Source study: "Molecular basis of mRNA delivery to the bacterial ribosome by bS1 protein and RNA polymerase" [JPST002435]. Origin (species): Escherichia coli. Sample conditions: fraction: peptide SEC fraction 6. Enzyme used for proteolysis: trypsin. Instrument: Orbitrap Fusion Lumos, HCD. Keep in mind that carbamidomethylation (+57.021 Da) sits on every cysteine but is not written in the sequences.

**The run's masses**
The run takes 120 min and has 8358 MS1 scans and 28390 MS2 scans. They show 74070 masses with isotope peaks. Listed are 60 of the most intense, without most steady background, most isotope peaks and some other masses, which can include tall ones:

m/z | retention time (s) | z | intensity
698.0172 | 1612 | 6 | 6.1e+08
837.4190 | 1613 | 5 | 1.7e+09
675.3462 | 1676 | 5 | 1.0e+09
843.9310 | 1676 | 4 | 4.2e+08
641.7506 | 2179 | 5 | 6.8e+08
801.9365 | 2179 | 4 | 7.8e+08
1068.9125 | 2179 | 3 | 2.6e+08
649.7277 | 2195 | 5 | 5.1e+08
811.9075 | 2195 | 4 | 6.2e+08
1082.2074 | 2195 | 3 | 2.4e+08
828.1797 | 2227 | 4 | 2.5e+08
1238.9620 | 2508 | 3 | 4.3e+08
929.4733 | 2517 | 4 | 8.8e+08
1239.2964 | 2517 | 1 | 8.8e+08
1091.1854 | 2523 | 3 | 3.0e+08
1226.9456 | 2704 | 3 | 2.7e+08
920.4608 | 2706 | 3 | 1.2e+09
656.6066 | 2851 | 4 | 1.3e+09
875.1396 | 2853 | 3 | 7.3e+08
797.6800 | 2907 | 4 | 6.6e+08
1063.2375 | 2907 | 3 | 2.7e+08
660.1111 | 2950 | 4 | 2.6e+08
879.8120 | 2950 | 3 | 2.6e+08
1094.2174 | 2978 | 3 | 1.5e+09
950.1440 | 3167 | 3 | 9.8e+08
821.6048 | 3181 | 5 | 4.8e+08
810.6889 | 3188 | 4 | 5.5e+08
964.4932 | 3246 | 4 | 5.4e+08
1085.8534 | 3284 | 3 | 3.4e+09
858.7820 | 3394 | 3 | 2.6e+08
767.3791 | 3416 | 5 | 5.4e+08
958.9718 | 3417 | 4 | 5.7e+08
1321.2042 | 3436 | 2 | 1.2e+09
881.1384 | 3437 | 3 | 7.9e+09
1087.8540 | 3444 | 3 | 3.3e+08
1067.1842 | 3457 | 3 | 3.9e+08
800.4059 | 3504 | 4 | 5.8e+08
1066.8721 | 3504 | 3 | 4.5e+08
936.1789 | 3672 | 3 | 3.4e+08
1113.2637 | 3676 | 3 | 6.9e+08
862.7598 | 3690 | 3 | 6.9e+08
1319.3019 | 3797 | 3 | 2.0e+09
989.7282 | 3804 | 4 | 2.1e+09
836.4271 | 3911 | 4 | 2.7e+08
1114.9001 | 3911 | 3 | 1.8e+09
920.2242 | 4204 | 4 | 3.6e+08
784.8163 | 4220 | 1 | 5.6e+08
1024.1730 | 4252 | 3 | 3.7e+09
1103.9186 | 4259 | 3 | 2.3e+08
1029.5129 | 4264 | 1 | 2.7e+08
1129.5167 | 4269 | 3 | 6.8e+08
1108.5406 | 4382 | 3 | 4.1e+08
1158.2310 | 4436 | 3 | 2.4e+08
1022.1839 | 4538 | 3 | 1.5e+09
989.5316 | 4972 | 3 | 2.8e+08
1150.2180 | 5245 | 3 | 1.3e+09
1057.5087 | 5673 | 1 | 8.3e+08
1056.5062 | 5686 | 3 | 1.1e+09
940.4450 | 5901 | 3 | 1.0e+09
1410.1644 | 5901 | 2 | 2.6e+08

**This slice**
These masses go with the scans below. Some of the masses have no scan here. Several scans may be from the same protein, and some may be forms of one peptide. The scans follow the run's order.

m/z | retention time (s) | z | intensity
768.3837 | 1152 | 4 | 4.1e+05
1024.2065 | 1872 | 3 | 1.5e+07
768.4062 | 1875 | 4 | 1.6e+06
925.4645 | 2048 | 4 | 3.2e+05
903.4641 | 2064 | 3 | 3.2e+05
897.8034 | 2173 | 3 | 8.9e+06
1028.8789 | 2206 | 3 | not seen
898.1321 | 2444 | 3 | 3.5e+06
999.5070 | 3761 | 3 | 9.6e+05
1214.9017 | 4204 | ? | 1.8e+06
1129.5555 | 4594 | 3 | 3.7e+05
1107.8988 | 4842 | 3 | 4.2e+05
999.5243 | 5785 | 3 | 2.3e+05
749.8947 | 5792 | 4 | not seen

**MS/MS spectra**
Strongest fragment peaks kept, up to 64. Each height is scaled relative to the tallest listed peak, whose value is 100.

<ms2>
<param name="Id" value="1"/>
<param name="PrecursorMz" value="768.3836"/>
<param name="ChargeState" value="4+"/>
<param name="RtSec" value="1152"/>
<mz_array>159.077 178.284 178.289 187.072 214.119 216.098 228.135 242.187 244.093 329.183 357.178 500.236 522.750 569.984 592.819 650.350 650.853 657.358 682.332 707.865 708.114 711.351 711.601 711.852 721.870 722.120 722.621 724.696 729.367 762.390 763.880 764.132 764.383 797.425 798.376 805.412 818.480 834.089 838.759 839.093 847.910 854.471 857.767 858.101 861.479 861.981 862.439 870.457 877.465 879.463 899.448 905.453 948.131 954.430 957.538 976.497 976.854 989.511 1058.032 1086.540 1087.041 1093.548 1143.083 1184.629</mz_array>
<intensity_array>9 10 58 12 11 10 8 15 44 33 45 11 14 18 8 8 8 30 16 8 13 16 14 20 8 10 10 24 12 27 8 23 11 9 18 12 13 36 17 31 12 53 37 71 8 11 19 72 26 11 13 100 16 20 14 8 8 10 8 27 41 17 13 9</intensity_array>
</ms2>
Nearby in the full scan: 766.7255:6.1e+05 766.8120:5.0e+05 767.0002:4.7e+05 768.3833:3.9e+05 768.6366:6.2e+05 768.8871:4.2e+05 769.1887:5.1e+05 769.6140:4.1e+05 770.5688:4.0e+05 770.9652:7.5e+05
Annotation: a2 = 159.08, b2 = 187.07, a3 = 216.10, b3 = 244.09, a4 = 329.18, b4 = 357.18, b5 = 500.24, y12 2+ = 592.82, y29 4+ = 721.87, y29 4+ isotope = 722.12, y22 3+ = 724.70, y23 3+ = 762.39, precursor-H2O 4+ = 763.88, precursor-NH3 4+ = 764.13, precursor-NH3 4+ isotope = 764.38, y25 3+ = 834.09, y26 3+ = 857.77, y26 3+ isotope = 858.10, b9 = 899.45, y27 3+ = 905.45, y20 2+ = 976.50, y21 2+ = 1058.03, y22 2+ = 1086.54, y22 2+ isotope = 1087.04, y23 2+ = 1143.08, y12 = 1184.63
Peptide: DAGIE(me)ASQIGYVNAHGTSTPAGDKAEAQAVK (confidence 0.40)
Protein: 3-oxoacyl-[acyl-carrier-protein] synthase 2 (fabF, P0AAI7), if the peptide is right

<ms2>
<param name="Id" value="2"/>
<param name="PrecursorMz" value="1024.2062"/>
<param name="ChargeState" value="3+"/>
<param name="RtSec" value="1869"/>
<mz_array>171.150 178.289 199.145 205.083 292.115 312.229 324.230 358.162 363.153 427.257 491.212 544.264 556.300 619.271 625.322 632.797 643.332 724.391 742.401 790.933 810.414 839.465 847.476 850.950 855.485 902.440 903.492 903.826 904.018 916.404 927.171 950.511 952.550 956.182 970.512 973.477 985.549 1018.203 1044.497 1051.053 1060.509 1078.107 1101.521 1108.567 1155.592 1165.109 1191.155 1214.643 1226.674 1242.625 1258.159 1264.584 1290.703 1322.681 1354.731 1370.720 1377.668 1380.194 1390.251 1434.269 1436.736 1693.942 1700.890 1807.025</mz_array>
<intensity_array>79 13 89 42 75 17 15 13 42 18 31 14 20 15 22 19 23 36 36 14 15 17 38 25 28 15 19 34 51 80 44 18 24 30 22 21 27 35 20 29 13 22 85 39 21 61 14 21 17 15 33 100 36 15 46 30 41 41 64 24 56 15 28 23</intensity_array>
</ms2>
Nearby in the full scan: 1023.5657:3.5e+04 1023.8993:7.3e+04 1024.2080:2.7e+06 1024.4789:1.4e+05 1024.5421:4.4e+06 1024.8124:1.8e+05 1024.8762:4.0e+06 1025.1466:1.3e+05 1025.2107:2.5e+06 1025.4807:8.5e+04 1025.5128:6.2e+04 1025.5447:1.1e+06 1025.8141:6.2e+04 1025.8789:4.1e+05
Annotation: a2 = 171.15, b2 = 199.15, y2 = 205.08, y3 = 292.12, b3 = 312.23, int PLL = 324.23, int IDE = 358.16, y4 = 363.15, b4 = 427.26, y5 = 491.21, b5 = 556.30, y6 = 619.27, b6-H2O = 625.32, y12 2+ = 632.80, b6 = 643.33, b7-H2O = 724.39, b7 = 742.40, b15 2+ = 790.93, b16 2+ = 847.48, y16 2+ = 850.95, b8 = 855.49, b17 2+ = 904.02, y9 = 916.40, b9 = 970.51, b18 2+ = 985.55, precursor-H2O 3+ = 1018.20, y10 = 1044.50, y20 2+ = 1051.05, b20 2+ = 1078.11, y11 = 1101.52, y21 2+ = 1108.57, b11 = 1155.59, y22 2+ = 1165.11, b22 2+ = 1191.16, y23 2+ = 1214.64, b23 2+ = 1226.67, b12 = 1242.63, y24 2+ = 1258.16, y12 = 1264.58, b24 2+ = 1290.70, y25 2+ = 1322.68, b25 2+ = 1354.73, b13 = 1370.72, y13 = 1377.67, y26 2+ = 1380.19, b26 2+ = 1390.25, y27 2+ = 1436.74, b16 = 1693.94, y16 = 1700.89, b17 = 1807.03
Peptide: VVIDESVIDGQSKPLLIYGKPEAQQASGE (confidence 0.99)
Protein: ATP-dependent Clp protease ATP-binding subunit ClpX (clpX, P0A6H3)

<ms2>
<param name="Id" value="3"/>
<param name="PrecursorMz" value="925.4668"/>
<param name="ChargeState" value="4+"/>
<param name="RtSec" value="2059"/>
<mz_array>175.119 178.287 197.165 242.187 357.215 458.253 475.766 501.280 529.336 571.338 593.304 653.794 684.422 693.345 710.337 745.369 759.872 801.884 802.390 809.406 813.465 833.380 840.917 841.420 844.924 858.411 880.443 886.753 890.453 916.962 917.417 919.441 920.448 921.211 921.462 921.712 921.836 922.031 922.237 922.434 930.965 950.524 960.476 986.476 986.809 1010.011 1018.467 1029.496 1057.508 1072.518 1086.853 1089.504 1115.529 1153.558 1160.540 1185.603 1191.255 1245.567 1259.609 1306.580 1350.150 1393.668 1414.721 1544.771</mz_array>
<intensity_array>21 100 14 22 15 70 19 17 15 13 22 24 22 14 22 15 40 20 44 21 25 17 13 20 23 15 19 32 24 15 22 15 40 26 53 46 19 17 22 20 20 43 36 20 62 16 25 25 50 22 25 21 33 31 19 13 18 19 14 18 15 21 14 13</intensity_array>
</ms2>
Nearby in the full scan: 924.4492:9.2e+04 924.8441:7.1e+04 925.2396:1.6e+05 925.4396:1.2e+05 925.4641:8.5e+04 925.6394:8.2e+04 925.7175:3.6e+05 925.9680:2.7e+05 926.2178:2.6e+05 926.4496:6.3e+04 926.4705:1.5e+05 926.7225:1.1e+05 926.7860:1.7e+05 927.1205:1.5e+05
Annotation: y1 = 175.12, b2 = 242.19, y3 = 458.25, y7 2+ = 475.77, b5 = 529.34, y4 = 571.34, y5 = 684.42, y6 = 813.47, b15 2+ = 840.92, b15 2+ isotope = 841.42, b16 2+ = 890.45, y15 2+ = 916.96, precursor-NH3 4+ = 921.21, precursor-NH3 4+ isotope = 921.46, precursor-NH3 4+ 2nd isotope = 921.71, y7 = 950.52, y16 2+ = 960.48, y17 2+ = 1010.01, y27 3+ = 1057.51, b19 2+ = 1072.52, y29 3+ = 1115.53, b23-H2O 2+ = 1259.61, y23 2+ = 1350.15, y24 2+ = 1393.67, b13 = 1414.72
Peptide: KIISSPTWSGLEDEHVSYNAGYTNVHELIPWR (confidence 0.99)
Protein: Respiratory nitrate reductase 1 alpha chain (narG, P09152)

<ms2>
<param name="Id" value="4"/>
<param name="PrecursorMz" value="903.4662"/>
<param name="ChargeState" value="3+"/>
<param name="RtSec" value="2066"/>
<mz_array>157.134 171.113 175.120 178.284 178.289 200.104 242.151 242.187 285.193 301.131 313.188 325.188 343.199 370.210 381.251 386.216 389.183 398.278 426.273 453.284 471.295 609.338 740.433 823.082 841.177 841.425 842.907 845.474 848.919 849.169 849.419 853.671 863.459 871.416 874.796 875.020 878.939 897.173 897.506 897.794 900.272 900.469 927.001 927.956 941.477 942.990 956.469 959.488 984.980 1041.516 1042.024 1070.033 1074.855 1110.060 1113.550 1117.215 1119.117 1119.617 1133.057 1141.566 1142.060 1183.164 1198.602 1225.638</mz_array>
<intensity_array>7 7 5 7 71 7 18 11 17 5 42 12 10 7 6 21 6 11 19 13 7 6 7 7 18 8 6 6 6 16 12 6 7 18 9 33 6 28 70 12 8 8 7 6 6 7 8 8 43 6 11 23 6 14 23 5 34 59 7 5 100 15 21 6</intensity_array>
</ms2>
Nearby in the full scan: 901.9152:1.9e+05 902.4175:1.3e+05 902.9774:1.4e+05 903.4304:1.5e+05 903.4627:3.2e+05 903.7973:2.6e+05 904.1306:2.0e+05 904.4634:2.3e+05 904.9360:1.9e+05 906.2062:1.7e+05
Annotation: b2 = 171.11, y1 = 175.12, int GAA = 200.10, b3 = 242.15, a4 = 285.19, b4 = 313.19, y4 = 386.22, a5 = 398.28, b5 = 426.27, b8-H2O = 609.34, b9 = 740.43, y25 3+ = 823.08, y15 2+ = 842.91, y16 2+ = 871.42, precursor-NH3 3+ = 897.79, y17 2+ = 927.96, y18 2+ = 956.47, y19 2+ = 984.98, y20 2+ = 1041.52, y20 2+ isotope = 1042.02, y21 2+ = 1070.03, y23-CH4SO 2+ = 1110.06, y22 2+ = 1113.55, y23-H2O 2+ = 1133.06, y23 2+ = 1142.06, y24 2+ = 1198.60
Peptide: IGAAIGSGIGGLGLIEENHTSLM(ox)N(deam)GGPR (confidence 0.80) / IGAAIGSGIGGLGLIEEN(deam)HTSLM(ox)NGGPR (confidence 0.10)
Protein: 3-oxoacyl-[acyl-carrier-protein] synthase 2 (fabF, P0AAI7)

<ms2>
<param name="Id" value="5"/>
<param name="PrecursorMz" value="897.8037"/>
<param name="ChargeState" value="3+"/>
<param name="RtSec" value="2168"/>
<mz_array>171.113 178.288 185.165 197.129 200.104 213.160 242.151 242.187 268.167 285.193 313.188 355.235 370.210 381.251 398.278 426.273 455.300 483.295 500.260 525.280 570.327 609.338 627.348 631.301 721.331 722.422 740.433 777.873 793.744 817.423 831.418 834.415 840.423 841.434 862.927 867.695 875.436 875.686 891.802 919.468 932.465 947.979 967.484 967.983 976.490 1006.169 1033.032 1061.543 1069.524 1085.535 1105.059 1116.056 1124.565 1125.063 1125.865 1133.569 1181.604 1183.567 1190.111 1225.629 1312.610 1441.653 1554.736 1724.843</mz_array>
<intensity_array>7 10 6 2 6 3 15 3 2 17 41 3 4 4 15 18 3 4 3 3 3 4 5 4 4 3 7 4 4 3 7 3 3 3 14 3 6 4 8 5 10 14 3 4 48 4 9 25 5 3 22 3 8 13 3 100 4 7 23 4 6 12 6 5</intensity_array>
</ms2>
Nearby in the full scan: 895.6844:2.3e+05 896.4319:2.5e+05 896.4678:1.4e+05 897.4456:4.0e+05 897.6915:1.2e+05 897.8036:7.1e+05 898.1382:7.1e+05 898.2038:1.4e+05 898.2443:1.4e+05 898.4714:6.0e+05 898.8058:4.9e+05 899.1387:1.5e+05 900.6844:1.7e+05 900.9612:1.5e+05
Annotation: b2 = 171.11, int GAA = 200.10, b3 = 242.15, a4 = 285.19, b4 = 313.19, a5 = 398.28, b5 = 426.27, a6 = 455.30, b6 = 483.30, y5 = 500.26, b7 = 570.33, b8-H2O = 609.34, b8 = 627.35, y6 = 631.30, y13 2+ = 721.33, b9-H2O = 722.42, b9 = 740.43, y14 2+ = 777.87, y25 3+ = 817.42, y8 = 831.42, y15 2+ = 834.42, y16 2+ = 862.93, precursor-H2O 3+ = 891.80, y17 2+ = 919.47, y9 = 932.47, y18 2+ = 947.98, y19-H2O 2+ = 967.48, y19-NH3 2+ = 967.98, y19 2+ = 976.49, y20 2+ = 1033.03, y21 2+ = 1061.54, y10 = 1069.52, y22 2+ = 1105.06, y23-H2O 2+ = 1124.57, y23-NH3 2+ = 1125.06, y23 2+ = 1133.57, y24-NH3 2+ = 1181.60, y11 = 1183.57, y24 2+ = 1190.11, y25 2+ = 1225.63, y12 = 1312.61, y13 = 1441.65, y14 = 1554.74, y16 = 1724.84
Peptide: IGAAIGSGIGGLGLIEENHTSLMNGGPR (confidence 0.99)
Protein: 3-oxoacyl-[acyl-carrier-protein] synthase 2 (fabF, P0AAI7)

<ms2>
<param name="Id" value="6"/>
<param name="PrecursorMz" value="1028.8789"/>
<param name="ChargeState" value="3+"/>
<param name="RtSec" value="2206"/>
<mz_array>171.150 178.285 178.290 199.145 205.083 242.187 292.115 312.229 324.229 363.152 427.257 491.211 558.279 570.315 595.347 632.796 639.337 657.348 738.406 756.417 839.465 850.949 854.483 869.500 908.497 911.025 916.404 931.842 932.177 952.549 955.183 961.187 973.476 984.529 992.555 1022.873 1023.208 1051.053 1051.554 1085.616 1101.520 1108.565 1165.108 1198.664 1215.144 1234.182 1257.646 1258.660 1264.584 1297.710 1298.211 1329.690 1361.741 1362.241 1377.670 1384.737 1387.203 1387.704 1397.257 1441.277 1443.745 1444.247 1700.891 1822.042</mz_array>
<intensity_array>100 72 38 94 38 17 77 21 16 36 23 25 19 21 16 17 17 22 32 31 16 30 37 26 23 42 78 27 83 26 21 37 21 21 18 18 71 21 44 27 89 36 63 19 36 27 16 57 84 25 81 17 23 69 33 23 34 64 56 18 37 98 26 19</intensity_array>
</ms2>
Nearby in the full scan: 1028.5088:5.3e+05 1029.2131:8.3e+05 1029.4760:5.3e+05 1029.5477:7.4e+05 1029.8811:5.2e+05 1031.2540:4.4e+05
Against scan 2, the neutral mass is about 14.02 Da heavier. Shared peaks include scan 2's y12, y12 2+, y13, y16, y16 2+, y20 2+, y21 2+ and y22 2+. Shifted by that mass: scan 2's b5 to 570.32, b6 to 657.35, b7 to 756.42, b8 to 869.50, b9 to 984.53.
Annotation: a2 = 171.15, b2 = 199.15, y2 = 205.08, y3 = 292.12, b3 = 312.23, int PLL = 324.23, y4 = 363.15, b4 = 427.26, y5 = 491.21, b5 = 570.32, y12 2+ = 632.80, b6-H2O = 639.34, b6 = 657.35, b7-H2O = 738.41, b7 = 756.42, y16 2+ = 850.95, b16 2+ = 854.48, b8 = 869.50, b17 2+ = 911.03, y9 = 916.40, b9 = 984.53, b18 2+ = 992.56, precursor-H2O 3+ = 1022.87, precursor-NH3 3+ = 1023.21, y20 2+ = 1051.05, y20 2+ isotope = 1051.55, y11 = 1101.52, y21 2+ = 1108.57, y22 2+ = 1165.11, y12 = 1264.58, b24 2+ = 1297.71, y25 2+ = 1329.69, b25 2+ = 1361.74, b25 2+ isotope = 1362.24, y13 = 1377.67, b13 = 1384.74, y26 2+ = 1387.20, y26 2+ isotope = 1387.70, b26 2+ = 1397.26, y27 2+ = 1443.75, y27 2+ isotope = 1444.25, y16 = 1700.89
Peptide: VVIDE(me)SVIDGQSKPLLIYGKPEAQQASGE (confidence 0.90)
Protein: ATP-dependent Clp protease ATP-binding subunit ClpX (clpX, P0A6H3)

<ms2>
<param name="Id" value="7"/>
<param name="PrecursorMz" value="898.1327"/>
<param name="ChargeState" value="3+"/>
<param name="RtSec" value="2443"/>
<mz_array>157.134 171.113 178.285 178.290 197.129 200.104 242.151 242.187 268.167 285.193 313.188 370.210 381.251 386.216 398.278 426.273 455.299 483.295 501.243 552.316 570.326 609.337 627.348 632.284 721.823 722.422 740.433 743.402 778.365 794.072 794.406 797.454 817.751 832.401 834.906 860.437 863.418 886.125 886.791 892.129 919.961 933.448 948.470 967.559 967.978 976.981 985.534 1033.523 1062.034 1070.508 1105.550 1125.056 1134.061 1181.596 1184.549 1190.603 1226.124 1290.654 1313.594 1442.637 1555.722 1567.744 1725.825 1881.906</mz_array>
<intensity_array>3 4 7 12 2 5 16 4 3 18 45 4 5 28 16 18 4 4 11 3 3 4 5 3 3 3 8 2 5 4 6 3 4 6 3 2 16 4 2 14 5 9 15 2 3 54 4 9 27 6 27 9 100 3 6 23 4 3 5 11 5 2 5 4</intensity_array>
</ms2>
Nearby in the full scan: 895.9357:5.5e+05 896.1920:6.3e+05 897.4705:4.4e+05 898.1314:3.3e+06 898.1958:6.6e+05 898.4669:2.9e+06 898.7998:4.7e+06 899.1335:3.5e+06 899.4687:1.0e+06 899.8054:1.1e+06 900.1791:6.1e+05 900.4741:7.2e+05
Compared with scan 5, the neutral mass is about 0.99 Da heavier. Shared peaks include scan 5's b2, b3, b4, b5, b6, b7, b8 and b9. Shifted by that mass: scan 5's y5 to 501.24, y6 to 632.28, y8 to 832.40, y9 to 933.45, y10 to 1070.51.
Annotation: b2 = 171.11, int GAA = 200.10, b3 = 242.15, a4 = 285.19, b4 = 313.19, y4 = 386.22, a5 = 398.28, b5 = 426.27, a6 = 455.30, b6 = 483.30, y5 = 501.24, b7-H2O = 552.32, b7 = 570.33, b8-H2O = 609.34, b8 = 627.35, y6 = 632.28, y13 2+ = 721.82, b9-H2O = 722.42, b9 = 740.43, y14 2+ = 778.37, b10 = 797.45, y25 3+ = 817.75, y8 = 832.40, y15 2+ = 834.91, y27 3+ = 860.44, y16 2+ = 863.42, precursor-H2O 3+ = 892.13, y17 2+ = 919.96, y9 = 933.45, y18 2+ = 948.47, b12 = 967.56, y19-H2O 2+ = 967.98, y19 2+ = 976.98, y20 2+ = 1033.52, y21 2+ = 1062.03, y10 = 1070.51, y22 2+ = 1105.55, y23-H2O 2+ = 1125.06, y23 2+ = 1134.06, y24-H2O 2+ = 1181.60, y11 = 1184.55, y24 2+ = 1190.60, y25 2+ = 1226.12, y12 = 1313.59, y13 = 1442.64, y14 = 1555.72, y16 = 1725.83
Peptide: IGAAIGSGIGGLGLIEENHTSLMN(deam)GGPR (confidence 0.99)
Protein: 3-oxoacyl-[acyl-carrier-protein] synthase 2 (fabF, P0AAI7)

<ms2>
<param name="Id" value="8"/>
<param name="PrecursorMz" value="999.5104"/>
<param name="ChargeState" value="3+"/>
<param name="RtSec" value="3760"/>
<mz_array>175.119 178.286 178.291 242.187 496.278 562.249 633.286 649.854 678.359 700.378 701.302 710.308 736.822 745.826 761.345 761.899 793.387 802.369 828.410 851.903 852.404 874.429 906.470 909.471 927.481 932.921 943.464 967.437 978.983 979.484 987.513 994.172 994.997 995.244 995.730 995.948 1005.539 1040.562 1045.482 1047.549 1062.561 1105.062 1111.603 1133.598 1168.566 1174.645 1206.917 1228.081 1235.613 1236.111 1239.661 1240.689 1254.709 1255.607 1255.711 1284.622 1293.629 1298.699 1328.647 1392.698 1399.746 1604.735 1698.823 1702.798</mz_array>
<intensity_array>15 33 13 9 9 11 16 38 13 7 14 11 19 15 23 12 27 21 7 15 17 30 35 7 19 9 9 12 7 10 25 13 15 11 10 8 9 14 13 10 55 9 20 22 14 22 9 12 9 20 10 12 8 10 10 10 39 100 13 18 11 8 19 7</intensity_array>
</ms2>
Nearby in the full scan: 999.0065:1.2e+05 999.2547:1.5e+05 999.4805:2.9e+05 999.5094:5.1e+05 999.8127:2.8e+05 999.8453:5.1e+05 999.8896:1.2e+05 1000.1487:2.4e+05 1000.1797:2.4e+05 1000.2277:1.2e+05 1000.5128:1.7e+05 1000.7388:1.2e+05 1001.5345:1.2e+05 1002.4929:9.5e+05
Annotation: y1 = 175.12, b5-H2O = 496.28, y4 = 562.25, y5 = 633.29, y11 2+ = 649.85, y12 2+ = 700.38, y6 = 761.35, b8 = 828.41, y7 = 874.43, b9-H2O = 909.47, b9 = 927.48, y18 2+ = 943.46, y19 2+ = 978.98, y19 2+ isotope = 979.48, y8 = 987.51, b10 = 1040.56, b11 = 1111.60, b13 = 1239.66, y11 = 1298.70, y12 = 1399.75, b18 = 1698.82
Peptide: ESILAGEQVLAGAGDDATPTLLLQAEEER (confidence 0.90)
Protein: Lysophospholipase L2 (pldB, P07000)

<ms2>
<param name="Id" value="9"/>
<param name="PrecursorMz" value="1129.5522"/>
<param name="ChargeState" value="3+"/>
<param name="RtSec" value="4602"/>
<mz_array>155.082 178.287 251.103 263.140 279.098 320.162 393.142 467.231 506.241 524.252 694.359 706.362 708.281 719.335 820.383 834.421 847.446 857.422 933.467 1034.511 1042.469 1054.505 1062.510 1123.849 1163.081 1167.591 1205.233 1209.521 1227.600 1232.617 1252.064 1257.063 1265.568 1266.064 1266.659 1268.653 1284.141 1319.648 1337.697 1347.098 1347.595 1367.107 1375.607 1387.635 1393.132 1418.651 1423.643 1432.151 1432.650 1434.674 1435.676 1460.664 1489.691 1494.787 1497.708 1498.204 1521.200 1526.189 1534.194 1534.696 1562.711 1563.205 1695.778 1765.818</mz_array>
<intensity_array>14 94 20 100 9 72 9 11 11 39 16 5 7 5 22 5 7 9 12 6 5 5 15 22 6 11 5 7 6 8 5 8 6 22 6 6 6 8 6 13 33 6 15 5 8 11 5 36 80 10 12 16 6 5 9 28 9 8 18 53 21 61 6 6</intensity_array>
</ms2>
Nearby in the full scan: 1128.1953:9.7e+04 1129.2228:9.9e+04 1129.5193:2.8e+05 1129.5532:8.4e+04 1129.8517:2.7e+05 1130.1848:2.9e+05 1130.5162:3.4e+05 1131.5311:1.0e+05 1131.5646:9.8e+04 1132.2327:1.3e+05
Annotation: b6 = 706.36, y6 = 719.34, y7 = 820.38, b7 = 834.42, y8 = 933.47, b19 2+ = 1034.51, b9 = 1054.51, y9 = 1062.51, b22 2+ = 1163.08, b10 = 1167.59, b23 2+ = 1227.60, y11 = 1232.62, b11 = 1266.66, b24 2+ = 1284.14, y12 = 1319.65, b12 = 1337.70, y13 = 1434.67, y13 isotope = 1435.68
Peptide: KMDAFIQYGIVAGVQ(deam)AMQDSGLEITEENATR (confidence 0.75) / KMDAFIQYGIVAGVQAMQ(deam)DSGLEITEENATR (confidence 0.05)
Protein: 3-oxoacyl-[acyl-carrier-protein] synthase 2 (fabF, P0AAI7), if the peptide is right

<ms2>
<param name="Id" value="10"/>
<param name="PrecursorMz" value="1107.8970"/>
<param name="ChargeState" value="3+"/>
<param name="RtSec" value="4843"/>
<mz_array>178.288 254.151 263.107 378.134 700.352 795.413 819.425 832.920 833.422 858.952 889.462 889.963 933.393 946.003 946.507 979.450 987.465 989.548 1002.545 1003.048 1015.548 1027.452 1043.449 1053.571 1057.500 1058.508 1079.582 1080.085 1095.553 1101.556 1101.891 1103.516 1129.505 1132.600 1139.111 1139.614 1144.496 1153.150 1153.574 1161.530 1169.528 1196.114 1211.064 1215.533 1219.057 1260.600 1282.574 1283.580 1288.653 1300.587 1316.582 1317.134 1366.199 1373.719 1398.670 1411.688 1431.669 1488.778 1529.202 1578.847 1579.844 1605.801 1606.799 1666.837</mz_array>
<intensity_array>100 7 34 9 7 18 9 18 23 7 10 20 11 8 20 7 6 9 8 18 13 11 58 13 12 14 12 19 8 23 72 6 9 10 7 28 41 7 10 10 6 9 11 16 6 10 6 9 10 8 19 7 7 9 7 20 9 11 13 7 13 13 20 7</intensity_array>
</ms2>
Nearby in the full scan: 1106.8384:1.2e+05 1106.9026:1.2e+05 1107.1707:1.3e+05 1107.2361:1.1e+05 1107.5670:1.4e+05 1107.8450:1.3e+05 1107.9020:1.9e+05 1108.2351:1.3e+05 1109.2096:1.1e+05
Annotation: none
Peptide: no peptide assigned

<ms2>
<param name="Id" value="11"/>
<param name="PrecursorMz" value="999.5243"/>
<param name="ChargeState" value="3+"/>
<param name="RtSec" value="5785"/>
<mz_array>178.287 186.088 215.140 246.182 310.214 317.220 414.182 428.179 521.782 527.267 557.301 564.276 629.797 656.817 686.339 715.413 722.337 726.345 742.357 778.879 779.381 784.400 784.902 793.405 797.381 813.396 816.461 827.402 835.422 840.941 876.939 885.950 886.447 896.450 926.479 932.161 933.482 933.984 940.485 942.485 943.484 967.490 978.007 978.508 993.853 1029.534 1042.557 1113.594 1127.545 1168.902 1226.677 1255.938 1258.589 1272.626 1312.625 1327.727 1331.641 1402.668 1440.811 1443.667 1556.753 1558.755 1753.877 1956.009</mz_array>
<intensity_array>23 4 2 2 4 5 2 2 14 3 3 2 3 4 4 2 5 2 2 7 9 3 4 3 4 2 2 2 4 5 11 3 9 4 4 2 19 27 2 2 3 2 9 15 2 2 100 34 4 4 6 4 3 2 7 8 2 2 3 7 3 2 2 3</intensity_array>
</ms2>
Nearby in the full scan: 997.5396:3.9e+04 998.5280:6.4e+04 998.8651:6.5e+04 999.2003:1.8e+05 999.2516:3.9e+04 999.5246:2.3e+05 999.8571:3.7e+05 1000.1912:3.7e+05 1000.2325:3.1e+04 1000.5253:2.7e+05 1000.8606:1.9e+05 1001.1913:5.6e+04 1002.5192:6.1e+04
Annotation: b2 = 186.09, int LT = 215.14, y2 = 246.18, y3 = 317.22, b4 = 414.18, y10 2+ = 521.78, b5 = 527.27, y11 2+ = 557.30, y7 = 715.41, b7 = 742.36, b8 = 813.40, y8 = 816.46, b9 = 926.48, precursor-NH3 3+ = 993.85, y10 = 1042.56, y11 = 1113.59, y12 = 1226.68, b13 = 1312.63, y13 = 1327.73, y14 = 1440.81, b14 = 1443.67, b15 = 1556.75
Peptide: GQPMLNTAIDAAEMILTLAPETNGQVAVK (confidence 0.99)
Protein: Respiratory nitrate reductase 1 alpha chain (narG, P09152)

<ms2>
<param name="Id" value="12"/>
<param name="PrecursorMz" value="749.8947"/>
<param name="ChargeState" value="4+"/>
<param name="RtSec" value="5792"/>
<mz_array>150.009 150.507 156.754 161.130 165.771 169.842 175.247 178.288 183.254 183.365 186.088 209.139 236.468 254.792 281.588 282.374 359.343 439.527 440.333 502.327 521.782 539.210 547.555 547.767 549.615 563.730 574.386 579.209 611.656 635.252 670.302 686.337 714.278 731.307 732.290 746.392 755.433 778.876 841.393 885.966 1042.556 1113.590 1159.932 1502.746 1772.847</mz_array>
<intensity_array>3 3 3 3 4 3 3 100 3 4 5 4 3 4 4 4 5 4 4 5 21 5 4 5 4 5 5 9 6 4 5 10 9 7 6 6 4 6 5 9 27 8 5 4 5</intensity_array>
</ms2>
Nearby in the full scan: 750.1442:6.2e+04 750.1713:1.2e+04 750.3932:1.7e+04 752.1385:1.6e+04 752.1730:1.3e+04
Same neutral mass as scan 11, at another charge and at about the same time. Recurring here: scan 11's b2, y10, y10 2+ and y11.
Annotation: b2 = 186.09, y10 2+ = 521.78, y10 = 1042.56, y11 = 1113.59
Peptide: GQPMLNTAIDAAEMILTLAPETNGQVAVK (confidence 0.60)
Protein: Respiratory nitrate reductase 1 alpha chain (narG, P09152), if the peptide is right

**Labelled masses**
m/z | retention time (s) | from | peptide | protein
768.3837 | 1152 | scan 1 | DAGIE(me)ASQIGYVNAHGTSTPAGDKAEAQAVK (only a guess) | fabF, if the peptide is right
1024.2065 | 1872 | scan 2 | VVIDESVIDGQSKPLLIYGKPEAQQASGE | clpX
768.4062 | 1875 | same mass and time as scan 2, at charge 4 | VVIDESVIDGQSKPLLIYGKPEAQQASGE | clpX
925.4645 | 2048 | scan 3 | KIISSPTWSGLEDEHVSYNAGYTNVHELIPWR | narG
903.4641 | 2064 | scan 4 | IGAAIGSGIGGLGLIEENHTSLM(ox)N(deam)GGPR (site uncertain) | fabF
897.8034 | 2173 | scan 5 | IGAAIGSGIGGLGLIEENHTSLMNGGPR | fabF
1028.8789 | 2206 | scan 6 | VVIDE(me)SVIDGQSKPLLIYGKPEAQQASGE | clpX
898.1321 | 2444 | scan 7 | IGAAIGSGIGGLGLIEENHTSLMN(deam)GGPR | fabF
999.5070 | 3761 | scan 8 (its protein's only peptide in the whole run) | ESILAGEQVLAGAGDDATPTLLLQAEEER | pldB (rests on one peptide)
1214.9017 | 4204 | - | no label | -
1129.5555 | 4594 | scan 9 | KMDAFIQYGIVAGVQ(deam)AMQDSGLEITEENATR (uncertain) | fabF, if the peptide is right
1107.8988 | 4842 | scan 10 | no label | -
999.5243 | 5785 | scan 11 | GQPMLNTAIDAAEMILTLAPETNGQVAVK | narG
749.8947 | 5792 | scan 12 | GQPMLNTAIDAAEMILTLAPETNGQVAVK (uncertain) | narG, if the peptide is right

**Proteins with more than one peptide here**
- Scans 3 and 11: 2 peptides of Respiratory nitrate reductase 1 alpha chain (narG, P09152). These scans cover residues 942-970 and 1006-1037 of its 1247 residues. Scan 12 may belong here too.